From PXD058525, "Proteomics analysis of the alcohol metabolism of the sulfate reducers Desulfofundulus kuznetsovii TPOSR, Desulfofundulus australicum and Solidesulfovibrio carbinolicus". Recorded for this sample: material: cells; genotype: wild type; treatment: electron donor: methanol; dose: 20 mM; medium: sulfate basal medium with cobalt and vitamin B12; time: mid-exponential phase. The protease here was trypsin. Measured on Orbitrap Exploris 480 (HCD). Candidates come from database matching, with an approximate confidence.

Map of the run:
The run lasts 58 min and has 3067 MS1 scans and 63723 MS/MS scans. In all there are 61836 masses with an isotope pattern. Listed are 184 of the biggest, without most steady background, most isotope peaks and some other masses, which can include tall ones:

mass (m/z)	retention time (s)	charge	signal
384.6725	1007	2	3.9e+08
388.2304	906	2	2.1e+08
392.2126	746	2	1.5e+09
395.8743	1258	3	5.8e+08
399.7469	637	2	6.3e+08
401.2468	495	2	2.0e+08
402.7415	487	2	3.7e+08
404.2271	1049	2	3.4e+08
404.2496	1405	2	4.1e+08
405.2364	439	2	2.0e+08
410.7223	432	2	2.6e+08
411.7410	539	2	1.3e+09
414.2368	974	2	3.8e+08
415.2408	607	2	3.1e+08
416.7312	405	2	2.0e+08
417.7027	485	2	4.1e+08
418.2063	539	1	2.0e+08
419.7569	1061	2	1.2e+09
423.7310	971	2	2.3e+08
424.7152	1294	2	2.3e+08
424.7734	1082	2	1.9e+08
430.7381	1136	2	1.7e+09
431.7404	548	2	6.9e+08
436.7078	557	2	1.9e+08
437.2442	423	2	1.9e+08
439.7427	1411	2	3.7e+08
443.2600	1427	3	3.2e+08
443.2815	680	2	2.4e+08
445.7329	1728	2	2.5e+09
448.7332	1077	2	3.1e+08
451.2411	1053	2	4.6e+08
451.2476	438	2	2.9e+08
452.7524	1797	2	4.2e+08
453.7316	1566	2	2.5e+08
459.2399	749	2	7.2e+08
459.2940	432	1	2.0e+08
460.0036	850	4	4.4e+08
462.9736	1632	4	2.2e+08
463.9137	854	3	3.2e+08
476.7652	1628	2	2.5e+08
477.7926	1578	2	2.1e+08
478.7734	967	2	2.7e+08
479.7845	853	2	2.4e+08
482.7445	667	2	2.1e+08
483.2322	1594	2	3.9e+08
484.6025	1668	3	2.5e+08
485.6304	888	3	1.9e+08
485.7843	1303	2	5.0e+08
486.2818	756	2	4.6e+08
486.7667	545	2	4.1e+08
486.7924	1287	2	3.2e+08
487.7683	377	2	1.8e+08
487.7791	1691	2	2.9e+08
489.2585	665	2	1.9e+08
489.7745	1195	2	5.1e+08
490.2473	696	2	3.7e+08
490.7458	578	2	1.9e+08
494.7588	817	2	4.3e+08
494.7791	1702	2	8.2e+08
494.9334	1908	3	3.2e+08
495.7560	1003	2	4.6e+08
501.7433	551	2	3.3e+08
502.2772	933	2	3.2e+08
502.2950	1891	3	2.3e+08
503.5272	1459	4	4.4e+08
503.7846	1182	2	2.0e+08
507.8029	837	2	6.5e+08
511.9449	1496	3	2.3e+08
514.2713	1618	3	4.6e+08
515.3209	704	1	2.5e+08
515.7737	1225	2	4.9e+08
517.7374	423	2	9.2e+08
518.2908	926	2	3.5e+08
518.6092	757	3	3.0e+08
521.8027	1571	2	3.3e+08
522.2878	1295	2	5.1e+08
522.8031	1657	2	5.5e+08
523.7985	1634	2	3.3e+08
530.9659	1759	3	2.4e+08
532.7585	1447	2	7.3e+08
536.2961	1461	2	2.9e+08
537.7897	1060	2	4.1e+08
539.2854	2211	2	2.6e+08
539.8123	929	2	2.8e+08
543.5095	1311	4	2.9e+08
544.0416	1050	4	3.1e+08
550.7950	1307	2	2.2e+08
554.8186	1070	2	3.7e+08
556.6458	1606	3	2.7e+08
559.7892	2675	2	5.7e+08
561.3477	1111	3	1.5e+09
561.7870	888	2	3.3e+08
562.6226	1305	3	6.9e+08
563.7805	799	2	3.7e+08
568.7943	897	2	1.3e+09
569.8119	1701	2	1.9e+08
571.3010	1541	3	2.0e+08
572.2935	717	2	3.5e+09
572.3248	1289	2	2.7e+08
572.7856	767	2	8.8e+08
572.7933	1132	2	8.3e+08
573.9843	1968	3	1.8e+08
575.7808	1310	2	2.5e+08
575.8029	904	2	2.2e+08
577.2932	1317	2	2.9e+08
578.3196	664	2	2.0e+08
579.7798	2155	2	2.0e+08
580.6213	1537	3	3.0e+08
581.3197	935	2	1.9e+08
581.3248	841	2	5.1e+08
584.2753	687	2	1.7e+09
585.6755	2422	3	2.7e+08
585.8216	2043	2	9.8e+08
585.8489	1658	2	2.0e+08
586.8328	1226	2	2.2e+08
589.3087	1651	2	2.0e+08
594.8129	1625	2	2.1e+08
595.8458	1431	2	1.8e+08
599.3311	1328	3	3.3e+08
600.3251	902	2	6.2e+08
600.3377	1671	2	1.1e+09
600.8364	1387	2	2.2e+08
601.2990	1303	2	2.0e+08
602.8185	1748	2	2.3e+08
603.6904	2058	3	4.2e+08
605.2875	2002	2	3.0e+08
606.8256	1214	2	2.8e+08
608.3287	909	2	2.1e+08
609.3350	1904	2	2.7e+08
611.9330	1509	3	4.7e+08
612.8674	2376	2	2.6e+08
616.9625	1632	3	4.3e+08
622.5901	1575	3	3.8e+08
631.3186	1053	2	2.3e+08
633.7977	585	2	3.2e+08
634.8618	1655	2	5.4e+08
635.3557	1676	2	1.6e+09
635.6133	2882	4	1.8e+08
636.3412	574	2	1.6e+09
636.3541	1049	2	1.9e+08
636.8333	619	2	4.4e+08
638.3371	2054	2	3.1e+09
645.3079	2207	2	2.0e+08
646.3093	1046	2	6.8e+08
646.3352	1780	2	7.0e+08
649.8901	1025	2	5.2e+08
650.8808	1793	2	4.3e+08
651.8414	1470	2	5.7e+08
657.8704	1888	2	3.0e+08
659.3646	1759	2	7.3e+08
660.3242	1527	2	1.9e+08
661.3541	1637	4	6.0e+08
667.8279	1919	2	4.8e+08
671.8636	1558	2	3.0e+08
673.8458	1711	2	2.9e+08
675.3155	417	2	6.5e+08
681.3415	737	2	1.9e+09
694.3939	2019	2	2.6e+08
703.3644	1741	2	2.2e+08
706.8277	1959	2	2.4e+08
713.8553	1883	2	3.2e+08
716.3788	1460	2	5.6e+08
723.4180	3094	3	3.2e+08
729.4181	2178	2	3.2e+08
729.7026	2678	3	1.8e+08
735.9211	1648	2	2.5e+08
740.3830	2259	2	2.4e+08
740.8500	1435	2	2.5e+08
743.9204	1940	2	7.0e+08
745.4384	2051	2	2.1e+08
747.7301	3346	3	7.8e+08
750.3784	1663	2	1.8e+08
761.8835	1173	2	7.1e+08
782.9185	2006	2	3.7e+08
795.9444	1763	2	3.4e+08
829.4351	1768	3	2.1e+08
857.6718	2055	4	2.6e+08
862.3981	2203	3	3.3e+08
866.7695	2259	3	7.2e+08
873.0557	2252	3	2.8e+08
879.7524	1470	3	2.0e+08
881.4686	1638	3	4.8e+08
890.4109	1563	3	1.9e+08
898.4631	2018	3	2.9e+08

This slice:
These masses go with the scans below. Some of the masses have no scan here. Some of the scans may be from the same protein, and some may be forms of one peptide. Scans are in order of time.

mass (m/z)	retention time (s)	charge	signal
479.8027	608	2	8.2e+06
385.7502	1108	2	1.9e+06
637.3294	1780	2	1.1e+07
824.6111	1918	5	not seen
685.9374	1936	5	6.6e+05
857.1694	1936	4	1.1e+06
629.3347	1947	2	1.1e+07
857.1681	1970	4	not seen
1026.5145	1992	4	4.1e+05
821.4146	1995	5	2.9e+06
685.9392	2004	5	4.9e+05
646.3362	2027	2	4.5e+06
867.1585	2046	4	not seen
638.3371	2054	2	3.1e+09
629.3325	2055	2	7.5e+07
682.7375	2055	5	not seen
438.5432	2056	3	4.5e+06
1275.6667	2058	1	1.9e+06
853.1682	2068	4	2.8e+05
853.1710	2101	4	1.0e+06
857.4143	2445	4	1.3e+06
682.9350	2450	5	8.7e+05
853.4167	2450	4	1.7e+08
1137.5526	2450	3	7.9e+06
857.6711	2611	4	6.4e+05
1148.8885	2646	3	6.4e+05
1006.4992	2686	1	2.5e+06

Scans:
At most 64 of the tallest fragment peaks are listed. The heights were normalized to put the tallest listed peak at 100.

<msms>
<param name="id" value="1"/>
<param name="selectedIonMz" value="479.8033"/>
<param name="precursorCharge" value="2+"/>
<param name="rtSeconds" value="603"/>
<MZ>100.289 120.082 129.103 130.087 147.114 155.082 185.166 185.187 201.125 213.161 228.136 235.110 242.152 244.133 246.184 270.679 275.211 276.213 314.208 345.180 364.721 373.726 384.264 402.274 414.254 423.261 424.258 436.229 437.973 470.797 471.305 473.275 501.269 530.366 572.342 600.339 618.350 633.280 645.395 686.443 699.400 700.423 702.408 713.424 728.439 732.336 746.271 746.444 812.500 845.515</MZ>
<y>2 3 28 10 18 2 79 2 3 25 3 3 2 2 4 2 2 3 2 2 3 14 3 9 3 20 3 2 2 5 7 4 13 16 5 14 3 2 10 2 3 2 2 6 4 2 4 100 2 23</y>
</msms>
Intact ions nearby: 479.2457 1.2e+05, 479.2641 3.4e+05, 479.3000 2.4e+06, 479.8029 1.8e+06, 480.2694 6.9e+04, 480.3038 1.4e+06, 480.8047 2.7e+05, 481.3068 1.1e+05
Peak annotations:
mz,ion
147.114,y1+
246.184,y2+
402.274,y4+
530.366,y5+
645.395,y6+
746.444,y7+
373.726,y7++
845.515,y8+
423.261,y8++
213.161,b2+
314.208,b3+
713.424,b7+
812.500,b8+
129.103,y1-H2O+
130.087,y1-NH3+
384.264,y4-H2O+
728.439,y7-H2O+
364.721,y7-H2O++
414.254,y8-H2O++
185.166,a2+
470.797,precursor-H2O++
201.125,int. VT
345.180,int. TDK
Peptide candidates: {"IVTDKGVVK": "almost certain"}
From: L-threonine dehydrogenase (C3Y92_00550, A0A4P6HFU0, Solidesulfovibrio carbinolicus)

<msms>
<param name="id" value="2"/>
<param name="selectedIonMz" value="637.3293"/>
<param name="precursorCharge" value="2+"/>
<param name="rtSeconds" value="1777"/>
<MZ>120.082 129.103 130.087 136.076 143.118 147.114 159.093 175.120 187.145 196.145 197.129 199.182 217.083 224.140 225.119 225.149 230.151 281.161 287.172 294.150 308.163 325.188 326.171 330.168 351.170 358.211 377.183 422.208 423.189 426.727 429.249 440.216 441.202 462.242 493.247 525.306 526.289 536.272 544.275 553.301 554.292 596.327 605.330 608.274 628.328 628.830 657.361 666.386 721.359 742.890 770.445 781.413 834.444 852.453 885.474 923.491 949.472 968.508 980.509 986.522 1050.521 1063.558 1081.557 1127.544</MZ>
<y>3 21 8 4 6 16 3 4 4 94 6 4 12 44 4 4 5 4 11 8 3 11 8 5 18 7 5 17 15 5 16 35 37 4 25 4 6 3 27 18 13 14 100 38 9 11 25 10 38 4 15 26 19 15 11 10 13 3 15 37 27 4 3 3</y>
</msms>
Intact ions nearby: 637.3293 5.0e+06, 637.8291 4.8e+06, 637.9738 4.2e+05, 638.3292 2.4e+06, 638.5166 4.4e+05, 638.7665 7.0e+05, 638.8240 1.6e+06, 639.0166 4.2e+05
Peak annotations: no ion series assigned
Peptide candidates: no peptide assigned

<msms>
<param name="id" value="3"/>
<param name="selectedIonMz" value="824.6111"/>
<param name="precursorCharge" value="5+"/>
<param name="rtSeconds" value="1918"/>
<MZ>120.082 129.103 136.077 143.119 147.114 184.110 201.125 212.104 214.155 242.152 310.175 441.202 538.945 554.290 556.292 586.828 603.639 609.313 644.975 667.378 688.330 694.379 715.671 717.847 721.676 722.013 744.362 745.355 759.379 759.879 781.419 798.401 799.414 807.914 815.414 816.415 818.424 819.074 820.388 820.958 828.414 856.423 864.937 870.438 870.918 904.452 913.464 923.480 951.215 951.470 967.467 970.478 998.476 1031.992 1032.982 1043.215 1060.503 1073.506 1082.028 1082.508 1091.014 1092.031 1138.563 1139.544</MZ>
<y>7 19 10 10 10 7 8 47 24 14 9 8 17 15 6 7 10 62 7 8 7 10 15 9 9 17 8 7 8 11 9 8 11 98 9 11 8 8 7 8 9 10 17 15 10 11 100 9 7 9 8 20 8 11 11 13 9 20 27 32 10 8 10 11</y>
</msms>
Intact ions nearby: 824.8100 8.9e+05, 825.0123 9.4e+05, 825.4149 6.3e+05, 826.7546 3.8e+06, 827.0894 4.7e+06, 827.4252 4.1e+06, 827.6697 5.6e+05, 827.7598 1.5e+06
Peak annotations:
mz,ion
147.114,y1+
310.175,y2+
694.379,y6+
586.828,y10++
759.379,y13++
807.914,y14++
538.945,y14+++
864.937,y15++
913.464,y16++
609.313,y16+++
242.152,b2+
799.414,b7+
1091.014,b19++
129.103,y1-H2O+
856.423,y15-NH3++
904.452,y16-H2O++
441.202,b4-NH3+
554.290,b5-NH3+
667.378,b6-NH3+
781.419,b7-H2O+
923.480,b9-H2O+
828.414,b15-NH3++
967.467,b17-NH3++
1031.992,b18-NH3++
1082.508,b19-NH3++
1138.563,b20-H2O++
214.155,a2+
184.110,int. PN-CO
212.104,int. PN
136.077,immonium Y
759.879,y13++ isotope
Peptide candidates: {"QITDLLDAAGM[+15.9949]KYHVYDETIPNPTDENVHKGVEVYK": "highly likely"}
From: L-threonine dehydrogenase (C3Y92_00550, A0A4P6HFU0, Solidesulfovibrio carbinolicus)

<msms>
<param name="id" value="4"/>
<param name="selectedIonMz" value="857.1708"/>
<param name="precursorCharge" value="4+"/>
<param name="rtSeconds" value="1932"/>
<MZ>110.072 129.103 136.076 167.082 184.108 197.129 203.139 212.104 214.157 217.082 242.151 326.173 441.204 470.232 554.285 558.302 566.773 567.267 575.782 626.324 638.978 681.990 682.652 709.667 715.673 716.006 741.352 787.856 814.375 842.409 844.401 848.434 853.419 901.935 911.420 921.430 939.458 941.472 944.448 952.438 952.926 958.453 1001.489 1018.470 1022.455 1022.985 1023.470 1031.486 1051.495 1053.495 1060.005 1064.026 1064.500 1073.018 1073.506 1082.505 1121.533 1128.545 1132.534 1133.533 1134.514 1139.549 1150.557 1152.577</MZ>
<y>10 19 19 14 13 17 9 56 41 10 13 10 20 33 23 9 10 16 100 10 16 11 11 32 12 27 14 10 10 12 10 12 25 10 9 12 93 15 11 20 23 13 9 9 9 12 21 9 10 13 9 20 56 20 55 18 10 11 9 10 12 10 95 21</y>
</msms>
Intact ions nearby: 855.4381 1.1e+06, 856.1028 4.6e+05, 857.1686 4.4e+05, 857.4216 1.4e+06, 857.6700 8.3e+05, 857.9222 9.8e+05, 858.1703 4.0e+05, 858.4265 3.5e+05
Peak annotations:
mz,ion
626.324,y5+
741.352,y6+
842.409,y7+
939.458,y8+
470.232,y8++
1053.495,y9+
1150.557,y10+
575.782,y10++
952.438,y25+++
242.151,b2+
1031.486,b18++
129.103,y1-H2O+
1132.534,y10-H2O+
1133.533,y10-NH3+
566.773,y10-H2O++
567.267,y10-NH3++
326.173,b3-NH3+
441.204,b4-NH3+
554.285,b5-NH3+
1128.545,b11-NH3+
958.453,b17-NH3++
1022.985,b18-NH3++
1073.018,b19-H2O++
1073.506,b19-NH3++
214.157,a2+
184.108,int. PN-CO
212.104,int. PN
217.082,int. TD
110.072,immonium H
136.076,immonium Y
Peptide candidates: {"QITDLLDAAGM[+15.9949]KYHVYD[-18.0106]ETIPNPTDENVHK": "less likely", "QITDLLD[-18.0106]AAGM[+15.9949]KYHVYDETIPNPTDENVHK": "less likely", "QITDLLDAAGM[+15.9949]KYHVYDET[-18.0106]IPNPTDENVHK": "less likely"}
The site of the modification is ambiguous.
From: L-threonine dehydrogenase (C3Y92_00550, A0A4P6HFU0, Solidesulfovibrio carbinolicus), if the peptide is right

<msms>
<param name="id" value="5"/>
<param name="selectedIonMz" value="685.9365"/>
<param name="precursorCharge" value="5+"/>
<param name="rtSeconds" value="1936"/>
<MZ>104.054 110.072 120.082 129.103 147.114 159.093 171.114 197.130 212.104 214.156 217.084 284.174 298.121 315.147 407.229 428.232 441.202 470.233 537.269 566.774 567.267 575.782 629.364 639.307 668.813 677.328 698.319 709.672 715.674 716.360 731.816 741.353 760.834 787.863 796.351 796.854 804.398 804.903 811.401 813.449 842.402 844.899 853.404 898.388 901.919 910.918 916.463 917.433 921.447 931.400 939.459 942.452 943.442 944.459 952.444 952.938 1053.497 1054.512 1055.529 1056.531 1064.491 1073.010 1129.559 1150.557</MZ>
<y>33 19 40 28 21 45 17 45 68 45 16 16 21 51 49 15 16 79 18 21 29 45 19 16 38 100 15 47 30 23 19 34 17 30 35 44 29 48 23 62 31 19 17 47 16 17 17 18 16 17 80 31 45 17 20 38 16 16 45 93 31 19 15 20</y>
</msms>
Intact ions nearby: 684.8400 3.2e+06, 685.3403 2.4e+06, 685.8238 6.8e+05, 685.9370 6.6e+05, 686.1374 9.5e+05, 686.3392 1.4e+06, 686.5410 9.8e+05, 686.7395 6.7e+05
Peak annotations:
mz,ion
147.114,y1+
284.174,y2+
741.353,y6+
842.402,y7+
939.459,y8+
470.233,y8++
1053.497,y9+
1150.557,y10+
575.782,y10++
952.444,y25+++
129.103,y1-H2O+
921.447,y8-H2O+
566.774,y10-H2O++
567.267,y10-NH3++
441.202,b4-NH3+
1073.010,b19-H2O++
1129.559,b20-H2O++
214.156,a2+
104.054,immonium M
110.072,immonium H
Peptide candidates: {"QITDLLDAAGM[+15.9949]KYHVYDET[-18.0106]IPNPTDENVHK": "less likely", "QITDLLD[-18.0106]AAGM[+15.9949]KYHVYDETIPNPTDENVHK": "less likely", "QITDLLDAAGM[+15.9949]KYHVYD[-18.0106]ETIPNPTDENVHK": "less likely"}
The site of the modification is ambiguous.
From: L-threonine dehydrogenase (C3Y92_00550, A0A4P6HFU0, Solidesulfovibrio carbinolicus), if the peptide is right

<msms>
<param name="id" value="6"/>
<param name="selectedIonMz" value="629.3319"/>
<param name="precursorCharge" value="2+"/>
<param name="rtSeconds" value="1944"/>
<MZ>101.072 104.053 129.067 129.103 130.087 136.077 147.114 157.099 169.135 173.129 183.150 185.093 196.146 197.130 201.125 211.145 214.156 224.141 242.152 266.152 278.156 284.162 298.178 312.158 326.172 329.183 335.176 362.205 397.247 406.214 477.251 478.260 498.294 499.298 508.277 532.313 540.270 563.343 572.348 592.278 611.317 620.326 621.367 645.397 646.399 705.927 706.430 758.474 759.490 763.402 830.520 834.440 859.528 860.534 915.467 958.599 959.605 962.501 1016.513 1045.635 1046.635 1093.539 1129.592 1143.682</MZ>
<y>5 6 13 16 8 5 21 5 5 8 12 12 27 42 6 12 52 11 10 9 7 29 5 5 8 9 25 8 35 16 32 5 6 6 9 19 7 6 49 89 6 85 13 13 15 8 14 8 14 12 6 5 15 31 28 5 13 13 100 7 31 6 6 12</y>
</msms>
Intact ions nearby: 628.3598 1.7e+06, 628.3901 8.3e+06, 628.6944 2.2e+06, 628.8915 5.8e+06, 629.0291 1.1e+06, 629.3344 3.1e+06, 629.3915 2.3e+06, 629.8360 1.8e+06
Peak annotations:
mz,ion
147.114,y1+
278.156,y2+
335.176,y3+
406.214,y4+
477.251,y5+
592.278,y6+
915.467,y9+
1016.513,y10+
1129.592,y11+
242.152,b2+
129.103,y1-H2O+
130.087,y1-NH3+
224.141,b2-H2O+
326.172,b3-NH3+
763.402,b7-H2O+
834.440,b8-H2O+
962.501,b10-H2O+
1093.539,b11-H2O+
101.072,a1+
214.156,a2+
620.326,precursor-H2O++
129.067,int. AG
312.158,int. ITD[-18.0106]
104.053,immonium M
Peptide candidates: {"QITD[-18.0106]LLDAAGMK": "highly likely"}
From: L-threonine dehydrogenase (C3Y92_00550, A0A4P6HFU0, Solidesulfovibrio carbinolicus)

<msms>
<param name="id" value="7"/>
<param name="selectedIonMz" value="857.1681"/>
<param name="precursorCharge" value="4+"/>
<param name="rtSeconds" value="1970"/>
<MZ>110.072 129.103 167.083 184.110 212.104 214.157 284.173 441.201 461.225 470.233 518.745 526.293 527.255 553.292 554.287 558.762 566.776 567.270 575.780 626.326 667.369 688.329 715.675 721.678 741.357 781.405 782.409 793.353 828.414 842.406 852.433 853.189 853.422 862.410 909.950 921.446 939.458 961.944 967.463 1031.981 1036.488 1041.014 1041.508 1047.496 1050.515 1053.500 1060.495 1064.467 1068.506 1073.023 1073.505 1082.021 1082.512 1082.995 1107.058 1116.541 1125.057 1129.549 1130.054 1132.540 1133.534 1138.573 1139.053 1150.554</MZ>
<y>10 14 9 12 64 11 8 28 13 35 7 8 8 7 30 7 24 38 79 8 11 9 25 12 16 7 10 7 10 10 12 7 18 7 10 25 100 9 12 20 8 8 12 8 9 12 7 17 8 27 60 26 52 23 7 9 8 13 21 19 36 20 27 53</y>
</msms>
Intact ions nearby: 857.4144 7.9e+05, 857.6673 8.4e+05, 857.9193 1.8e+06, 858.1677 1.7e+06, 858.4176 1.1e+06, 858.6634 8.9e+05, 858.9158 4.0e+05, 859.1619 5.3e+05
Peak annotations:
mz,ion
284.173,y2+
626.326,y5+
741.357,y6+
842.406,y7+
939.458,y8+
470.233,y8++
1053.500,y9+
527.255,y9++
1150.554,y10+
575.780,y10++
1082.021,b19++
721.678,b19+++
129.103,y1-H2O+
921.446,y8-H2O+
461.225,y8-H2O++
518.745,y9-NH3++
1132.540,y10-H2O+
1133.534,y10-NH3+
566.776,y10-H2O++
567.270,y10-NH3++
441.201,b4-NH3+
554.287,b5-NH3+
667.369,b6-NH3+
781.405,b7-H2O+
828.414,b15-NH3++
909.950,b16-NH3++
967.463,b17-NH3++
1031.981,b18-NH3++
1073.505,b19-NH3++
1129.549,b20-H2O++
214.157,a2+
184.110,int. PN-CO
212.104,int. PN
110.072,immonium H
1130.054,b20-H2O++ isotope
Peptide candidates: {"QITDLLDAAGM[+15.9949]KYHVYDET[-18.0106]IPNPTDENVHK": "less likely", "QITDLLDAAGM[+15.9949]KYHVYD[-18.0106]ETIPNPTDENVHK": "less likely"}
The site of the modification is ambiguous.
From: L-threonine dehydrogenase (C3Y92_00550, A0A4P6HFU0, Solidesulfovibrio carbinolicus), if the peptide is right

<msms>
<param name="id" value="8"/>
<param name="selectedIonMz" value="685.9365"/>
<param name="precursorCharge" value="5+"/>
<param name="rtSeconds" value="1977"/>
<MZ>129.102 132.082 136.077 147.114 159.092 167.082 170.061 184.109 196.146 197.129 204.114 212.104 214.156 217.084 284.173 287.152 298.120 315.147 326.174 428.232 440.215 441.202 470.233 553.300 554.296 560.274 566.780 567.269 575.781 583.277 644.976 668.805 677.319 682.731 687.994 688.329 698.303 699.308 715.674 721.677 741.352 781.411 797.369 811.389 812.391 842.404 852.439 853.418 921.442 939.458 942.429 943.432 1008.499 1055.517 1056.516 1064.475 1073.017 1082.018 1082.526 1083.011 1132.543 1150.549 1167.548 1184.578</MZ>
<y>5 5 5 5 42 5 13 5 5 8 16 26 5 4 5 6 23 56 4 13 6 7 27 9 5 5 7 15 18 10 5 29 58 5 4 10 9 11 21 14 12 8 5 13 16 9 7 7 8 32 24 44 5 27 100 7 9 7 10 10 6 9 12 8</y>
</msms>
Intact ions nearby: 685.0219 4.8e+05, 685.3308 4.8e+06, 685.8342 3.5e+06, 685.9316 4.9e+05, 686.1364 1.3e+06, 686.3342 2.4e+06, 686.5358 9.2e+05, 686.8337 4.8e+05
Peak annotations:
mz,ion
147.114,y1+
284.173,y2+
741.352,y6+
842.404,y7+
939.458,y8+
470.233,y8++
1150.549,y10+
575.781,y10++
1082.018,b19++
721.677,b19+++
129.102,y1-H2O+
921.442,y8-H2O+
1132.543,y10-H2O+
566.780,y10-H2O++
567.269,y10-NH3++
326.174,b3-NH3+
440.215,b4-H2O+
441.202,b4-NH3+
553.300,b5-H2O+
781.411,b7-H2O+
1073.017,b19-H2O++
214.156,a2+
136.077,immonium Y
1082.526,b19++ isotope
Peptide candidates: {"QITDLLDAAGM[+15.9949]KYHVYDET[-18.0106]IPNPTDENVHK": "less likely", "QITDLLDAAGM[+15.9949]KYHVYD[-18.0106]ETIPNPTDENVHK": "less likely", "QITDLLD[-18.0106]AAGM[+15.9949]KYHVYDETIPNPTDENVHK": "less likely"}
The site of the modification is ambiguous.
From: L-threonine dehydrogenase (C3Y92_00550, A0A4P6HFU0, Solidesulfovibrio carbinolicus), if the peptide is right

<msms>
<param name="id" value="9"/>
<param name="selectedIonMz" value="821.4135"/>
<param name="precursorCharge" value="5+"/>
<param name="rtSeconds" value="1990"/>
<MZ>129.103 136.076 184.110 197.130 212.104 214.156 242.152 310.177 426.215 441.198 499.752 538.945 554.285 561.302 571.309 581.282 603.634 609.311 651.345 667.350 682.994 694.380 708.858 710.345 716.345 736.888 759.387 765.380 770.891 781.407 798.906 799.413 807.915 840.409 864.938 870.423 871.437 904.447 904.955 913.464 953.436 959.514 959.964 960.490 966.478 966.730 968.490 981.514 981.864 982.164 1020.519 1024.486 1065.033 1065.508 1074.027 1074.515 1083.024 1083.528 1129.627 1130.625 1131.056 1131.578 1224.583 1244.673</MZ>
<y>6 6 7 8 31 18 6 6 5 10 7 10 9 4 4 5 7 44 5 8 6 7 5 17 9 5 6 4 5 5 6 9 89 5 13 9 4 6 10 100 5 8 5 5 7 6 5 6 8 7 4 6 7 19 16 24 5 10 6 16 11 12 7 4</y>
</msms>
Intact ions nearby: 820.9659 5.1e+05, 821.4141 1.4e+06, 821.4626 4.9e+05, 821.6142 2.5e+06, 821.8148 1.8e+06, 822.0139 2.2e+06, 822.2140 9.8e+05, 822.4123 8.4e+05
Compared with scan 3, the neutral mass is about 15.99 Da lighter. Shared peaks include that scan's y2+, y6+, y13++, y14++, y14+++, y15++, y16++ and y16+++. Shifted by that mass, divided by the ion's charge: scan 3's b19++ to 1083.024.
Peak annotations:
mz,ion
310.177,y2+
694.380,y6+
651.345,y11++
708.858,y12++
759.387,y13++
807.915,y14++
538.945,y14+++
864.938,y15++
913.464,y16++
609.311,y16+++
1020.519,y18++
242.152,b2+
571.309,b5+
799.413,b7+
1083.024,b19++
129.103,y1-H2O+
798.906,y14-H2O++
904.447,y16-H2O++
904.955,y16-NH3++
441.198,b4-NH3+
554.285,b5-NH3+
781.407,b7-H2O+
770.891,b14-NH3++
1074.027,b19-H2O++
1074.515,b19-NH3++
1131.056,b20-NH3++
214.156,a2+
184.110,int. PN-CO
212.104,int. PN
136.076,immonium Y
1083.528,b19++ isotope
Peptide candidates: {"QITDLLDAAGMKYHVYDETIPNPTDENVHKGVEVYK": "highly likely"}
From: L-threonine dehydrogenase (C3Y92_00550, A0A4P6HFU0, Solidesulfovibrio carbinolicus)

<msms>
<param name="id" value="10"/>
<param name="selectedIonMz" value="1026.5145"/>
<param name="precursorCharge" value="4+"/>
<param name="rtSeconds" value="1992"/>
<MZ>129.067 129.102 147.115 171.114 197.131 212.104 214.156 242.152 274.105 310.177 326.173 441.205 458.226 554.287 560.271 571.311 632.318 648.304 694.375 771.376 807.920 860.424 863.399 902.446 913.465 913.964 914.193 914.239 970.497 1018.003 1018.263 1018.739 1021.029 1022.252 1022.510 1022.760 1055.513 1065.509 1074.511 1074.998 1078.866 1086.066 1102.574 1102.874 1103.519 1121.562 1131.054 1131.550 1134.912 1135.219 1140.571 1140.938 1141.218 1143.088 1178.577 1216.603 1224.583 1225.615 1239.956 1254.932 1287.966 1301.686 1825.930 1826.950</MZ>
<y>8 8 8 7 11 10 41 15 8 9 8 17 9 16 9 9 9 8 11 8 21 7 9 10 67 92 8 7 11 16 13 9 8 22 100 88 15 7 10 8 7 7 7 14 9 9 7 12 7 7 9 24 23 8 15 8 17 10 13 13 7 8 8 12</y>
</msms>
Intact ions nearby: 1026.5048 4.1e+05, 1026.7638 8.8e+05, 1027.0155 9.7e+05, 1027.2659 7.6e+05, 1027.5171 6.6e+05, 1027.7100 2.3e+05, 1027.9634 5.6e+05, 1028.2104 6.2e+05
Same neutral mass as scan 9, at another charge and at about the same time. The peaks in common include scan 9's b2+, b5+, y2+, y6+, y14++ and y16++.
Peak annotations:
mz,ion
147.115,y1+
310.177,y2+
694.375,y6+
1301.686,y11+
807.920,y14++
1825.930,y16+
913.465,y16++
1287.966,y34+++
242.152,b2+
458.226,b4+
571.311,b5+
129.102,y1-H2O+
326.173,b3-NH3+
441.205,b4-NH3+
554.287,b5-NH3+
1074.511,b19-NH3++
1131.054,b20-NH3++
214.156,a2+
1022.252,precursor-NH3++++
560.271,int. MKYH
913.964,y16++ isotope
1022.510,precursor-NH3++++ isotope
1022.760,precursor-NH3++++ 2nd isotope
1131.550,b20-NH3++ isotope
Peptide candidates: {"QITDLLDAAGMKYHVYDETIPNPTDENVHKGVEVYK": "highly likely"}
From: L-threonine dehydrogenase (C3Y92_00550, A0A4P6HFU0, Solidesulfovibrio carbinolicus)

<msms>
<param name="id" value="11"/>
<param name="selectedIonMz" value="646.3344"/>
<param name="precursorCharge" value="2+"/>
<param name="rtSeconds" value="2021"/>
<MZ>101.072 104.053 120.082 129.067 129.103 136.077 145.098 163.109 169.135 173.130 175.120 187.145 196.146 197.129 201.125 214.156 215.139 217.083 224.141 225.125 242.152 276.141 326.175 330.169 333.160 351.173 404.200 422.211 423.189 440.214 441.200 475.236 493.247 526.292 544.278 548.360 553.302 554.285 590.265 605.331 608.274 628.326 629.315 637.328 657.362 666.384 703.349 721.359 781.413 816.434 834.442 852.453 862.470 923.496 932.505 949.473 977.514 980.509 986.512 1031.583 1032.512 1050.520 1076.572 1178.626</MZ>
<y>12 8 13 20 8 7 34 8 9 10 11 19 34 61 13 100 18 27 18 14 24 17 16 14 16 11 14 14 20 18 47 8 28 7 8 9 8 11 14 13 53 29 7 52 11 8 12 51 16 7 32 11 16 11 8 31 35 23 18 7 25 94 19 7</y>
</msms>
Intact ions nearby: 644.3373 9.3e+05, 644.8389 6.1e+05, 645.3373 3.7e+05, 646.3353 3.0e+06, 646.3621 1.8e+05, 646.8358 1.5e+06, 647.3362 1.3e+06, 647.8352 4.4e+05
Compared with scan 6, this peptide measures about 34.00 Da heavier. The peaks in common include that scan's b2+. Shifted by that mass: that scan's y9+ to 949.473, y10+ to 1050.520.
Peak annotations:
mz,ion
351.173,y3+
422.211,y4+
493.247,y5+
608.274,y6+
721.359,y7+
834.442,y8+
949.473,y9+
475.236,y9++
1050.520,y10+
242.152,b2+
129.103,y1-H2O+
276.141,y2-H2O+
333.160,y3-H2O+
404.200,y4-H2O+
544.278,y6-CH4SO+
590.265,y6-H2O+
657.362,y7-CH4SO+
703.349,y7-H2O+
816.434,y8-H2O+
1032.512,y10-H2O+
224.141,b2-H2O+
225.125,b2-NH3+
326.175,b3-NH3+
440.214,b4-H2O+
441.200,b4-NH3+
553.302,b5-H2O+
554.285,b5-NH3+
666.384,b6-H2O+
781.413,b7-H2O+
852.453,b8-H2O+
923.496,b9-H2O+
980.509,b10-H2O+
101.072,a1+
214.156,a2+
637.328,precursor-H2O++
129.067,int. AG
187.145,int. IT-CO
197.129,int. IT-H2O
215.139,int. IT
217.083,int. TD
330.169,int. ITD
104.053,immonium M
Peptide candidates: {"QITDLLDAAGM[+15.9949]K": "almost certain"}
From: L-threonine dehydrogenase (C3Y92_00550, A0A4P6HFU0, Solidesulfovibrio carbinolicus)

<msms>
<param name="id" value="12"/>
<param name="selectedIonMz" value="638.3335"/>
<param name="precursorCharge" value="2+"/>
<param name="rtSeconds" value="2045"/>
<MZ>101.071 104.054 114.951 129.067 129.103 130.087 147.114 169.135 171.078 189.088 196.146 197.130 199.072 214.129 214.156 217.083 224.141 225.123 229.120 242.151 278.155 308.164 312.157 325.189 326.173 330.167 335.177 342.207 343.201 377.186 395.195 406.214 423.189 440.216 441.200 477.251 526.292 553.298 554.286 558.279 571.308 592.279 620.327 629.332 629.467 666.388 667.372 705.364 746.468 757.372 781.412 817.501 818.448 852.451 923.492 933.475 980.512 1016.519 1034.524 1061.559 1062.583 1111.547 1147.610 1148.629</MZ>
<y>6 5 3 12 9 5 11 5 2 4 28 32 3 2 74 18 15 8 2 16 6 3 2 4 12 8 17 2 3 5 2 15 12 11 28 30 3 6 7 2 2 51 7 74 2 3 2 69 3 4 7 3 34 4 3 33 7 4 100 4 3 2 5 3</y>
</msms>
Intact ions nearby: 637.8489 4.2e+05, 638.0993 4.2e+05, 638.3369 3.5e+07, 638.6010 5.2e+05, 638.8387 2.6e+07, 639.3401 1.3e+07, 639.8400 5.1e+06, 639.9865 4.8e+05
Against scan 11, the neutral mass is about 16.00 Da lighter. Shared peaks include that scan's b2+. Moved by the same mass: that scan's y3+ to 335.177, y4+ to 406.214, y5+ to 477.251, y6+ to 592.279, y7+ to 705.364.
Peak annotations:
mz,ion
147.114,y1+
278.155,y2+
335.177,y3+
406.214,y4+
477.251,y5+
592.279,y6+
705.364,y7+
818.448,y8+
933.475,y9+
1034.524,y10+
1147.610,y11+
242.151,b2+
343.201,b3+
571.308,b5+
129.103,y1-H2O+
130.087,y1-NH3+
1016.519,y10-H2O+
224.141,b2-H2O+
225.123,b2-NH3+
325.189,b3-H2O+
326.173,b3-NH3+
440.216,b4-H2O+
441.200,b4-NH3+
553.298,b5-H2O+
554.286,b5-NH3+
666.388,b6-H2O+
667.372,b6-NH3+
781.412,b7-H2O+
852.451,b8-H2O+
923.492,b9-H2O+
980.512,b10-H2O+
1111.547,b11-H2O+
101.071,a1+
214.156,a2+
629.332,precursor-H2O++
129.067,int. AG
189.088,int. TD-CO
199.072,int. TD-H2O
217.083,int. TD
229.120,int. DL
312.157,int. ITD-H2O
330.167,int. ITD
342.207,int. DLL
104.054,immonium M
Peptide candidates: {"QITDLLDAAGMK": "highly likely"}
From: L-threonine dehydrogenase (C3Y92_00550, A0A4P6HFU0, Solidesulfovibrio carbinolicus)

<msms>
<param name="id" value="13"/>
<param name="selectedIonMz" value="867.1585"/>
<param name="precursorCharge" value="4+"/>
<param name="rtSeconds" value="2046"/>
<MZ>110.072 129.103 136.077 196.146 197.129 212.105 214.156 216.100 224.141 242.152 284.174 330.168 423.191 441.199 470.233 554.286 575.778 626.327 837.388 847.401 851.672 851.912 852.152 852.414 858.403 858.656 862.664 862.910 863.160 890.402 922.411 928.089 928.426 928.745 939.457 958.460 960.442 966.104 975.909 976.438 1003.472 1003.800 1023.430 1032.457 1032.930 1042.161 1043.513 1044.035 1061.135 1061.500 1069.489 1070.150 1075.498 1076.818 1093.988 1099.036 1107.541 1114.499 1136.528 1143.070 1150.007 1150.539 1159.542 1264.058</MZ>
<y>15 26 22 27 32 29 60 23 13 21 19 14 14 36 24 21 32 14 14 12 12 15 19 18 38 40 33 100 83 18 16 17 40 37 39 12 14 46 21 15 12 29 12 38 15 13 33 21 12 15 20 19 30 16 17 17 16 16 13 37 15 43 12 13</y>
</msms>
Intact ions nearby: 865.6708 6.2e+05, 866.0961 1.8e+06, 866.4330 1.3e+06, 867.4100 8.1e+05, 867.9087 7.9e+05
Peak annotations:
mz,ion
284.174,y2+
626.327,y5+
939.457,y8+
470.233,y8++
1150.539,y10+
575.778,y10++
1023.430,y17++
928.089,y24+++
1003.472,y26+++
1075.498,y28+++
242.152,b2+
1264.058,b22++
1061.500,b28+++
129.103,y1-H2O+
922.411,y8-NH3+
224.141,b2-H2O+
441.199,b4-NH3+
554.286,b5-NH3+
1150.007,b20-NH3++
214.156,a2+
862.664,precursor-H2O++++
862.910,precursor-NH3++++
330.168,int. ITD
110.072,immonium H
136.077,immonium Y
863.160,precursor-NH3++++ isotope
928.426,y24+++ isotope
1003.800,y26+++ isotope
Peptide candidates: {"QITDLLDAAGMKYHVYDETIPNPTDENVHK and a calcium ion in place of two protons (+37.947 Da), position not fixed by the fragments": "about even"}
From: L-threonine dehydrogenase (C3Y92_00550, A0A4P6HFU0, Solidesulfovibrio carbinolicus), if the peptide is right

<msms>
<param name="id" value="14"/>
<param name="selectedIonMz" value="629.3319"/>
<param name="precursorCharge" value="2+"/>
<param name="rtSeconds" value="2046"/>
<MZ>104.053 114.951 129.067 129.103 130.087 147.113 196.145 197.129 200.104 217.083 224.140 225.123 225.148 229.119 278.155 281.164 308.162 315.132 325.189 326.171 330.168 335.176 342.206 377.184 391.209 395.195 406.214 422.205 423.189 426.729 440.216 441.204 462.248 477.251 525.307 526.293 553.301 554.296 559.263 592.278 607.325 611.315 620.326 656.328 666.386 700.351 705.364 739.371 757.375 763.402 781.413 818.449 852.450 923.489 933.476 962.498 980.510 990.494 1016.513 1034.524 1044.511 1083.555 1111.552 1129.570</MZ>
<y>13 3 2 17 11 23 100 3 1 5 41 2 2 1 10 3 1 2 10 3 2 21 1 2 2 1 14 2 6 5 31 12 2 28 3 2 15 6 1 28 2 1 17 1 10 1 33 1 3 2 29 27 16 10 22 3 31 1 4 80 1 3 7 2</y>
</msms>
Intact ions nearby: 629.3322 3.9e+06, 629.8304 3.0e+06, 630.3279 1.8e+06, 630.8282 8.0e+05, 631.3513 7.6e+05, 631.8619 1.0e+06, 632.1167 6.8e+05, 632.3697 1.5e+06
Peak annotations: no ion series assigned
Peptide candidates: no confident match

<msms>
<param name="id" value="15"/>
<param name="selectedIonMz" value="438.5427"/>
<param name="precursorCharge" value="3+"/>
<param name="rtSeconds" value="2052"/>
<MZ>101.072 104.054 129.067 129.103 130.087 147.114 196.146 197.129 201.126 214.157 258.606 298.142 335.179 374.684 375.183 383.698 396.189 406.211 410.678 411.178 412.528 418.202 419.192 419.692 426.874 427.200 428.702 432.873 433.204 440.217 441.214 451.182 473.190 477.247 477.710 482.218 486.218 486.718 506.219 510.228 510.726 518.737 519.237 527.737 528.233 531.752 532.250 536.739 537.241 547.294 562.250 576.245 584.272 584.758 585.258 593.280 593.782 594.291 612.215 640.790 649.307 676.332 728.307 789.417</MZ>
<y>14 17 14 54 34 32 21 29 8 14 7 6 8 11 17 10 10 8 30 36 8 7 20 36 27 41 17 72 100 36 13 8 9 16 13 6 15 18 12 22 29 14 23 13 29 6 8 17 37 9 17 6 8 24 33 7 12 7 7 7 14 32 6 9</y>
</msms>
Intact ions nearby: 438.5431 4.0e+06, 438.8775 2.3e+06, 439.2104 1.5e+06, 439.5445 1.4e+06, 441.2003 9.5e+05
Compared with scan 12, the neutral mass is about 37.95 Da heavier. Shared peaks include that scan's y1+, y3+, y4+ and y5+.
Peak annotations:
mz,ion
147.114,y1+
335.179,y3+
406.211,y4+
477.247,y5+
428.702,y8++
486.218,y9++
536.739,y10++
593.280,y11++
129.103,y1-H2O+
130.087,y1-NH3+
612.215,y6-H2O+
419.692,y8-H2O++
477.710,y9-NH3++
527.737,y10-H2O++
528.233,y10-NH3++
584.272,y11-H2O++
584.758,y11-NH3++
440.217,b4-H2O+
101.072,a1+
214.157,a2+
432.873,precursor-NH3+++
104.054,immonium M
433.204,precursor-NH3+++ isotope
486.718,y9++ isotope
585.258,y11-NH3++ isotope
Peptide candidates: {"QITDLLDAAGMK with a calcium ion in place of two protons (+37.947 Da); the site is not settled": "highly likely"}
From: L-threonine dehydrogenase (C3Y92_00550, A0A4P6HFU0, Solidesulfovibrio carbinolicus)

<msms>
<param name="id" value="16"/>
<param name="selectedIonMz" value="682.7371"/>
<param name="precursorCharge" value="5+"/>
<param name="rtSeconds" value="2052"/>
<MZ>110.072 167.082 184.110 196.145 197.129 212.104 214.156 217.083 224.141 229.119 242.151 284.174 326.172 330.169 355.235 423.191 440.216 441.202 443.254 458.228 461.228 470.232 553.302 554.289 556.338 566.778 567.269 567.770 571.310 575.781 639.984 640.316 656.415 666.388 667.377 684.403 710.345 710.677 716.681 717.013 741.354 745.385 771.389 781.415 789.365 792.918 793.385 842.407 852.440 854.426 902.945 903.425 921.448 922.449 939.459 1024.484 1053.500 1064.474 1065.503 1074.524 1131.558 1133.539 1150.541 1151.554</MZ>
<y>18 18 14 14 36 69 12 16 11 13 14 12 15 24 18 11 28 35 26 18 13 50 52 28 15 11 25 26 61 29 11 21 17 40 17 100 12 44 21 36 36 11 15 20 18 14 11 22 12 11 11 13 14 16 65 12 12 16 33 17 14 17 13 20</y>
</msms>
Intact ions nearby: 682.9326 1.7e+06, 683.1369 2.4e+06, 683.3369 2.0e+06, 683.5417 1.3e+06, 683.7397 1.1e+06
Peak annotations: no ion series assigned
Peptide candidates: unidentified

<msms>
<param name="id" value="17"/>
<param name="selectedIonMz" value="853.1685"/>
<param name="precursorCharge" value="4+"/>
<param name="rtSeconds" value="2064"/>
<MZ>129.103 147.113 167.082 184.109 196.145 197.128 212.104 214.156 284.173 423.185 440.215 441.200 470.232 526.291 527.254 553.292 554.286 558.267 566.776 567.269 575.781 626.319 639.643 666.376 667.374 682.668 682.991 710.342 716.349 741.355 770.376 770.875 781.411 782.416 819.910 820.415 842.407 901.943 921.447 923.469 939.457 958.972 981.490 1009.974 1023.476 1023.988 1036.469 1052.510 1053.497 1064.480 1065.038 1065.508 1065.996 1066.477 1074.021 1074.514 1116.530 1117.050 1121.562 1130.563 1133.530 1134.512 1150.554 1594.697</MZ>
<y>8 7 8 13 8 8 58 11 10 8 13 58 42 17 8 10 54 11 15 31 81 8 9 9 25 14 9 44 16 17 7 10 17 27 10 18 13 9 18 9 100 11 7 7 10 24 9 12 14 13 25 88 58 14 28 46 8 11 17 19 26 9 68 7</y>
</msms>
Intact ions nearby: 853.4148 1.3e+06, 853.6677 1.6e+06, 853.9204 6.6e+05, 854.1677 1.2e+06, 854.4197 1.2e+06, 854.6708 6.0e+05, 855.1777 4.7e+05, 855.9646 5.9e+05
Peak annotations:
mz,ion
147.113,y1+
284.173,y2+
626.319,y5+
741.355,y6+
842.407,y7+
939.457,y8+
470.232,y8++
1053.497,y9+
527.254,y9++
1150.554,y10+
575.781,y10++
958.972,b17++
639.643,b17+++
1023.476,b18++
682.668,b18+++
1074.021,b19++
716.349,b19+++
1130.563,b20++
129.103,y1-H2O+
921.447,y8-H2O+
1036.469,y9-NH3+
1133.530,y10-NH3+
566.776,y10-H2O++
567.269,y10-NH3++
440.215,b4-H2O+
441.200,b4-NH3+
553.292,b5-H2O+
554.286,b5-NH3+
666.376,b6-H2O+
667.374,b6-NH3+
781.411,b7-H2O+
923.469,b9-H2O+
981.490,b10-NH3+
770.376,b14-H2O++
770.875,b14-NH3++
819.910,b15-H2O++
820.415,b15-NH3++
901.943,b16-NH3++
1065.508,b19-NH3++
1121.562,b20-H2O++
214.156,a2+
184.109,int. PN-CO
212.104,int. PN
1074.514,b19++ isotope
Peptide candidates: {"QITDLLDAAGMKYHVYD[-18.0106]ETIPNPTDENVHK": "less likely", "QITDLLD[-18.0106]AAGMKYHVYDETIPNPTDENVHK": "less likely", "QITDLLDAAGMKYHVYDET[-18.0106]IPNPTDENVHK": "less likely", "QITDLLDAAGMKYHVYDE[-18.0106]TIPNPTDENVHK": "less likely"}
The site of the modification is ambiguous.
From: L-threonine dehydrogenase (C3Y92_00550, A0A4P6HFU0, Solidesulfovibrio carbinolicus), if the peptide is right

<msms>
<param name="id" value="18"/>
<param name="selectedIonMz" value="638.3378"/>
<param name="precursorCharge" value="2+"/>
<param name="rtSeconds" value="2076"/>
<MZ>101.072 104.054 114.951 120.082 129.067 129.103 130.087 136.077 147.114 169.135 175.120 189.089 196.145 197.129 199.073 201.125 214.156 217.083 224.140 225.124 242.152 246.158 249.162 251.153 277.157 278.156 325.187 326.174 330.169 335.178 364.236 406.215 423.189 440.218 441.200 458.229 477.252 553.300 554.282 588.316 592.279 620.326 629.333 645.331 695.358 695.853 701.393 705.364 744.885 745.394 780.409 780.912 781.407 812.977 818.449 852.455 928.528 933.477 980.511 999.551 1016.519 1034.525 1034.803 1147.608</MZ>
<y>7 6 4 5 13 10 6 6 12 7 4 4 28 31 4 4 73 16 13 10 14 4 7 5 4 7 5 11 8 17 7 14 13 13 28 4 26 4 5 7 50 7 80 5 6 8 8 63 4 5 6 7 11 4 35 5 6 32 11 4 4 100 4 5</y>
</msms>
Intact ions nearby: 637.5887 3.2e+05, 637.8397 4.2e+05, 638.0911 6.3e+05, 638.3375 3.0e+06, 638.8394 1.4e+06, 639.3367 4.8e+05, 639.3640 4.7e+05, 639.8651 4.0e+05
The same precursor as scan 12. Shared peaks include scan 12's y4+, y5+, y6+, y7+, y8+, y9+, y10+ and y11+.
Peak annotations:
mz,ion
147.114,y1+
278.156,y2+
335.178,y3+
406.215,y4+
477.252,y5+
592.279,y6+
705.364,y7+
818.449,y8+
933.477,y9+
1034.525,y10+
1147.608,y11+
242.152,b2+
458.229,b4+
129.103,y1-H2O+
130.087,y1-NH3+
1016.519,y10-H2O+
224.140,b2-H2O+
225.124,b2-NH3+
325.187,b3-H2O+
326.174,b3-NH3+
440.218,b4-H2O+
441.200,b4-NH3+
553.300,b5-H2O+
554.282,b5-NH3+
781.407,b7-H2O+
852.455,b8-H2O+
980.511,b10-H2O+
101.072,a1+
214.156,a2+
629.333,precursor-H2O++
129.067,int. AG
189.089,int. TD-CO
199.073,int. TD-H2O
217.083,int. TD
330.169,int. ITD
104.054,immonium M
Peptide candidates: {"QITDLLDAAGMK": "almost certain"}
From: L-threonine dehydrogenase (C3Y92_00550, A0A4P6HFU0, Solidesulfovibrio carbinolicus)

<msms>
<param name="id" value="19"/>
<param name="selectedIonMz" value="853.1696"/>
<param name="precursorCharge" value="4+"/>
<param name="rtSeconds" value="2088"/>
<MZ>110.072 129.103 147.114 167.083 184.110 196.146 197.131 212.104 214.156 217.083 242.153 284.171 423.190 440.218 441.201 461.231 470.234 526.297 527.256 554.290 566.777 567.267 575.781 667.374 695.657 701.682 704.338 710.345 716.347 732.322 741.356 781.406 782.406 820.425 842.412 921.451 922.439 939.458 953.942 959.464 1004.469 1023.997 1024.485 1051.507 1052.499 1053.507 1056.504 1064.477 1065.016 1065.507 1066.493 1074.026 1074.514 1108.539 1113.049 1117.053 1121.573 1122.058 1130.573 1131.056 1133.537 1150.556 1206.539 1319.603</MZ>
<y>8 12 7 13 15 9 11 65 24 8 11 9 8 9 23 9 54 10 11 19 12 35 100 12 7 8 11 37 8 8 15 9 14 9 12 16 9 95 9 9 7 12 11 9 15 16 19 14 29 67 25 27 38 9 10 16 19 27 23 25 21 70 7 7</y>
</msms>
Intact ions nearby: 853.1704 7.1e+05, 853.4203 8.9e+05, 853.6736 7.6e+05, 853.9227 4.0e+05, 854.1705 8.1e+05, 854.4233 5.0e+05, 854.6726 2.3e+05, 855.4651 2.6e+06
Peak annotations:
mz,ion
147.114,y1+
284.171,y2+
741.356,y6+
842.412,y7+
939.458,y8+
470.234,y8++
1053.507,y9+
527.256,y9++
1150.556,y10+
575.781,y10++
242.153,b2+
1074.026,b19++
716.347,b19+++
1130.573,b20++
129.103,y1-H2O+
921.451,y8-H2O+
922.439,y8-NH3+
461.231,y8-H2O++
1133.537,y10-NH3+
566.777,y10-H2O++
567.267,y10-NH3++
440.218,b4-H2O+
441.201,b4-NH3+
554.290,b5-NH3+
667.374,b6-NH3+
781.406,b7-H2O+
782.406,b7-NH3+
820.425,b15-NH3++
959.464,b17-NH3++
1023.997,b18-NH3++
1065.016,b19-H2O++
1065.507,b19-NH3++
1122.058,b20-NH3++
214.156,a2+
184.110,int. PN-CO
197.131,int. T[-18.0106]I
212.104,int. PN
217.083,int. TD
110.072,immonium H
Peptide candidates: {"QITDLLDAAGMKYHVYDET[-18.0106]IPNPTDENVHK": "less likely", "QITDLLDAAGMKYHVYD[-18.0106]ETIPNPTDENVHK": "less likely", "QITDLLD[-18.0106]AAGMKYHVYDETIPNPTDENVHK": "less likely"}
The site of the modification is ambiguous.
From: L-threonine dehydrogenase (C3Y92_00550, A0A4P6HFU0, Solidesulfovibrio carbinolicus), if the peptide is right

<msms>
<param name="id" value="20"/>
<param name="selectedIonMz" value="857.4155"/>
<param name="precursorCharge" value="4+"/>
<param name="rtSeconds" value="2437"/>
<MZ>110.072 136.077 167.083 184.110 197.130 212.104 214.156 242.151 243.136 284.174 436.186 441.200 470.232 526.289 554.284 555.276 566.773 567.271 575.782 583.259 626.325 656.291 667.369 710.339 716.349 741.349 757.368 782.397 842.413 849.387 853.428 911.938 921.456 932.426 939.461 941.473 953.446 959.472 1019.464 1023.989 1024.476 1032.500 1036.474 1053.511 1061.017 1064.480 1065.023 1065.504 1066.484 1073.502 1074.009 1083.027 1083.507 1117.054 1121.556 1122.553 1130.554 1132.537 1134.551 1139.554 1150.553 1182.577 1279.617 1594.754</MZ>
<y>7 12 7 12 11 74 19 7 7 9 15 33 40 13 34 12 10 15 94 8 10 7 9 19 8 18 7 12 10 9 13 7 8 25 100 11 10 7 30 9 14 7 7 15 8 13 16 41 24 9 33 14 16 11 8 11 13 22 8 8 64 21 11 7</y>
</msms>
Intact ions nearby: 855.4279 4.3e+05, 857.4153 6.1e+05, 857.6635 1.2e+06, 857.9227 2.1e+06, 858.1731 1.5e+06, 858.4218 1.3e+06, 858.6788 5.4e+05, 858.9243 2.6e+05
Peak annotations:
mz,ion
284.174,y2+
626.325,y5+
741.349,y6+
842.413,y7+
939.461,y8+
470.232,y8++
1053.511,y9+
1150.553,y10+
575.782,y10++
441.200,b4+
554.284,b5+
667.369,b6+
782.397,b7+
853.428,b8+
710.339,b13++
921.456,y8-H2O+
1036.474,y9-NH3+
1132.537,y10-H2O+
566.773,y10-H2O++
567.271,y10-NH3++
1073.502,b19-H2O++
197.130,a2+
526.289,a5+
184.110,int. PN-CO
212.104,int. PN
656.291,int. PTDENV
110.072,immonium H
136.077,immonium Y
Peptide candidates: {"[-17.0265]-QITDLLDAAGM[+15.9949]KYHVYDETIPNPTDENVHK": "highly likely"}
From: L-threonine dehydrogenase (C3Y92_00550, A0A4P6HFU0, Solidesulfovibrio carbinolicus)

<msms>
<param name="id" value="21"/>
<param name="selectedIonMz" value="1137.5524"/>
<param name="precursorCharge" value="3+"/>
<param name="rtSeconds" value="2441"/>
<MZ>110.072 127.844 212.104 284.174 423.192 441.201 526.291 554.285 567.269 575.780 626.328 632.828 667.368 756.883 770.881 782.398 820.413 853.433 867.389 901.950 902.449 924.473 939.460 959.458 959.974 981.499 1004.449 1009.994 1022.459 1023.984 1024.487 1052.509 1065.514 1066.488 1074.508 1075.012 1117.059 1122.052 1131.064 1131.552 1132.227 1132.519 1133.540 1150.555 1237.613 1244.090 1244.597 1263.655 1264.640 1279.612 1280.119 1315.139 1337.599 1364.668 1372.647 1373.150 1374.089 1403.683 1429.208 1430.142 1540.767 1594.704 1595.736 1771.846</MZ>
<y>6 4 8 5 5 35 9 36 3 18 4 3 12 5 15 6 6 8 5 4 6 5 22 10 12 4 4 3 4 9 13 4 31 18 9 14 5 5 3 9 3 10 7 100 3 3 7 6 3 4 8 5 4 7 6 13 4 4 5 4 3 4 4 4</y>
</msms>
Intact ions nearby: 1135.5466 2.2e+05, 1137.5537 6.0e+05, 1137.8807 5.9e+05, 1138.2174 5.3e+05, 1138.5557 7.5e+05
Relative to scan 20, this peptide measures about 16.00 Da lighter. Shared peaks include scan 20's b6+, b7+, b8+, y2+, y5+, y8+, y10+ and y10++.
Peak annotations:
mz,ion
284.174,y2+
626.328,y5+
939.460,y8+
1150.555,y10+
575.780,y10++
1263.655,y11+
1364.668,y12+
1771.846,y15+
1244.090,y21++
1279.612,y22++
1315.139,y23++
1372.647,y24++
1429.208,y25++
441.201,b4+
554.285,b5+
667.368,b6+
782.398,b7+
853.433,b8+
924.473,b9+
981.499,b10+
1403.683,b13+
1540.767,b14+
770.881,b14++
820.413,b15++
901.950,b16++
959.458,b17++
1023.984,b18++
1074.508,b19++
1131.064,b20++
1133.540,y10-NH3+
567.269,y10-NH3++
423.192,b4-H2O+
1065.514,b19-H2O++
1122.052,b20-H2O++
526.291,a5+
1131.552,precursor-H2O+++
212.104,int. PN
110.072,immonium H
902.449,b16++ isotope
1024.487,b18++ isotope
1075.012,b19++ isotope
1244.597,y21++ isotope
1280.119,y22++ isotope
1373.150,y24++ isotope
Peptide candidates: {"[-17.0265]-QITDLLDAAGMKYHVYDETIPNPTDENVHK": "almost certain"}
From: L-threonine dehydrogenase (C3Y92_00550, A0A4P6HFU0, Solidesulfovibrio carbinolicus)

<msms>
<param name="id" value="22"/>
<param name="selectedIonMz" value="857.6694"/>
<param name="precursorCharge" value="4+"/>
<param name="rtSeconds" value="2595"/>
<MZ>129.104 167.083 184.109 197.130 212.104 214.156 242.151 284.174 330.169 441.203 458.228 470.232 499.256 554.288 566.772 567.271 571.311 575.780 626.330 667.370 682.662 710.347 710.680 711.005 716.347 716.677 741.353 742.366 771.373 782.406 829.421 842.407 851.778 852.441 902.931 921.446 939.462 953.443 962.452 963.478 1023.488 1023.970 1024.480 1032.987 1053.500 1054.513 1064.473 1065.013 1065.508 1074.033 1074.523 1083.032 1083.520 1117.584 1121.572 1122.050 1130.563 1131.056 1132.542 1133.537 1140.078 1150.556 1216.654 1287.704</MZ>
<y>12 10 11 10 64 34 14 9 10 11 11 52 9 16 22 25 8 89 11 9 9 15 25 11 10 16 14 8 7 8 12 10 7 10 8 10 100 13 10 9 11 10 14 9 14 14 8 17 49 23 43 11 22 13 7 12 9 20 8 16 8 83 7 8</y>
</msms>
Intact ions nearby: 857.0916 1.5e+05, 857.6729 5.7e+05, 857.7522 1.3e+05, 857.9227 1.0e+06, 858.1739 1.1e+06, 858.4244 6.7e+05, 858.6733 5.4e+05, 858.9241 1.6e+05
Relative to scan 21, the neutral mass is about 17.01 Da heavier. Recurring here: that scan's y2+, y5+, y8+, y10+ and y10++. Shifted by that mass, divided by the ion's charge: scan 21's b5+ to 571.311, b19++ to 1083.032.
Peak annotations:
mz,ion
284.174,y2+
626.330,y5+
741.353,y6+
842.407,y7+
939.462,y8+
470.232,y8++
1053.500,y9+
1150.556,y10+
575.780,y10++
242.151,b2+
458.228,b4+
571.311,b5+
1083.032,b19++
129.104,y1-H2O+
921.446,y8-H2O+
1132.542,y10-H2O+
1133.537,y10-NH3+
566.772,y10-H2O++
567.271,y10-NH3++
441.203,b4-NH3+
554.288,b5-NH3+
667.370,b6-NH3+
782.406,b7-NH3+
852.441,b8-H2O+
1023.488,b18-H2O++
1023.970,b18-NH3++
1130.563,b20-H2O++
1131.056,b20-NH3++
214.156,a2+
184.109,int. PN-CO
212.104,int. PN
330.169,int. ITD
1024.480,b18-NH3++ isotope
1054.513,y9+ isotope
Peptide candidates: {"QITDLLDAAGMKYHVYDETIPNPTDENVHK": "highly likely"}
From: L-threonine dehydrogenase (C3Y92_00550, A0A4P6HFU0, Solidesulfovibrio carbinolicus)

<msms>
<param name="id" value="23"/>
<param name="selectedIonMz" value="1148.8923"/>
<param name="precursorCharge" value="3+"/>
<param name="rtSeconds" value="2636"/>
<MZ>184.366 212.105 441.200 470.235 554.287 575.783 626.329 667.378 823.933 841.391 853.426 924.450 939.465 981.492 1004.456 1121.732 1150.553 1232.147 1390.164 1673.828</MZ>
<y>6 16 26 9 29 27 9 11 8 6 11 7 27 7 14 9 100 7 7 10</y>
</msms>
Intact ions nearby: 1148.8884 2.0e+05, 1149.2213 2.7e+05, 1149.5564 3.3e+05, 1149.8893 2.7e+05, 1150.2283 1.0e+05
Peak annotations:
mz,ion
626.329,y5+
939.465,y8+
470.235,y8++
1150.553,y10+
575.783,y10++
441.200,b4-NH3+
554.287,b5-NH3+
667.378,b6-NH3+
853.426,b8-NH3+
981.492,b10-NH3+
212.105,int. PN
Peptide candidates: {"QITDLLDAAGM[+15.9949]KYHVYDETIPNPTDENVHK selected as M+1": "less likely", "QITDLLDAAGMKYH[+15.9949]VYDETIPNPTDENVHK selected as M+1": "less likely", "Q[+0.9840]ITDLLDAAGM[+15.9949]KYHVYDETIPNPTDENVHK": "less likely"}
From: L-threonine dehydrogenase (C3Y92_00550, A0A4P6HFU0, Solidesulfovibrio carbinolicus), if the peptide is right

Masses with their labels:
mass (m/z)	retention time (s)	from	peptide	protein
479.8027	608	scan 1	IVTDKGVVK	L-threonine dehydrogenase (A0A4P6HFU0)
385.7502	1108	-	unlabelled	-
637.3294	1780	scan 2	unlabelled	-
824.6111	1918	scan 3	QITDLLDAAGM[+15.9949]KYHVYDETIPNPTDENVHKGVEVYK	L-threonine dehydrogenase (A0A4P6HFU0)
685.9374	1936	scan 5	QITDLLDAAGM[+15.9949]KYHVYDET[-18.0106]IPNPTDENVHK (only a guess)	L-threonine dehydrogenase (A0A4P6HFU0), if the peptide is right
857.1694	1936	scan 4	QITDLLDAAGM[+15.9949]KYHVYD[-18.0106]ETIPNPTDENVHK (only a guess)	L-threonine dehydrogenase (A0A4P6HFU0), if the peptide is right
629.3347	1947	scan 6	QITD[-18.0106]LLDAAGMK	L-threonine dehydrogenase (A0A4P6HFU0)
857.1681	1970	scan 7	QITDLLDAAGM[+15.9949]KYHVYDET[-18.0106]IPNPTDENVHK (only a guess)	L-threonine dehydrogenase (A0A4P6HFU0), if the peptide is right
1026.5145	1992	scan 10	QITDLLDAAGMKYHVYDETIPNPTDENVHKGVEVYK	L-threonine dehydrogenase (A0A4P6HFU0)
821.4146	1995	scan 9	QITDLLDAAGMKYHVYDETIPNPTDENVHKGVEVYK	L-threonine dehydrogenase (A0A4P6HFU0)
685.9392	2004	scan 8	QITDLLDAAGM[+15.9949]KYHVYDET[-18.0106]IPNPTDENVHK (only a guess)	L-threonine dehydrogenase (A0A4P6HFU0), if the peptide is right
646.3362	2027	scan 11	QITDLLDAAGM[+15.9949]K	L-threonine dehydrogenase (A0A4P6HFU0)
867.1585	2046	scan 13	QITDLLDAAGMKYHVYDETIPNPTDENVHK with a calcium ion in place of two protons (+37.947 Da) (unlocalised) (only a guess)	L-threonine dehydrogenase (A0A4P6HFU0), if the peptide is right
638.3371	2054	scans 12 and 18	QITDLLDAAGMK	L-threonine dehydrogenase (A0A4P6HFU0)
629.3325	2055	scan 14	unlabelled	-
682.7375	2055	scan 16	unlabelled	-
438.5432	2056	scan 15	QITDLLDAAGMK with a calcium ion in place of two protons (+37.947 Da); the site is not settled	L-threonine dehydrogenase (A0A4P6HFU0)
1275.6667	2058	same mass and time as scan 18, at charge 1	QITDLLDAAGMK	L-threonine dehydrogenase (A0A4P6HFU0)
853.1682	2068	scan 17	QITDLLDAAGMKYHVYD[-18.0106]ETIPNPTDENVHK (only a guess)	L-threonine dehydrogenase (A0A4P6HFU0), if the peptide is right
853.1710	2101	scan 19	QITDLLDAAGMKYHVYDET[-18.0106]IPNPTDENVHK (only a guess)	L-threonine dehydrogenase (A0A4P6HFU0), if the peptide is right
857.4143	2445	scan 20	[-17.0265]-QITDLLDAAGM[+15.9949]KYHVYDETIPNPTDENVHK	L-threonine dehydrogenase (A0A4P6HFU0)
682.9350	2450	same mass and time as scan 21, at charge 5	[-17.0265]-QITDLLDAAGMKYHVYDETIPNPTDENVHK	L-threonine dehydrogenase (A0A4P6HFU0)
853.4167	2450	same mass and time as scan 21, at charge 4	[-17.0265]-QITDLLDAAGMKYHVYDETIPNPTDENVHK	L-threonine dehydrogenase (A0A4P6HFU0)
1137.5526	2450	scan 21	[-17.0265]-QITDLLDAAGMKYHVYDETIPNPTDENVHK	L-threonine dehydrogenase (A0A4P6HFU0)
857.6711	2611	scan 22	QITDLLDAAGMKYHVYDETIPNPTDENVHK	L-threonine dehydrogenase (A0A4P6HFU0)
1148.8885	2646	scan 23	QITDLLDAAGM[+15.9949]KYHVYDETIPNPTDENVHK selected as M+1 (only a guess)	L-threonine dehydrogenase (A0A4P6HFU0), if the peptide is right
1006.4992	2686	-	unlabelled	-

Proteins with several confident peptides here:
- Scans 1, 3, 6, 9, 10, 11, 12, 15, 18, 20, 21 and 22: 4 peptides of L-threonine dehydrogenase (C3Y92_00550, A0A4P6HFU0, Solidesulfovibrio carbinolicus). These scans cover residues 40-48 and 54-89 of its 393 residues. Scans 4, 5, 7, 8, 13, 17, 19 and 23 may belong here too.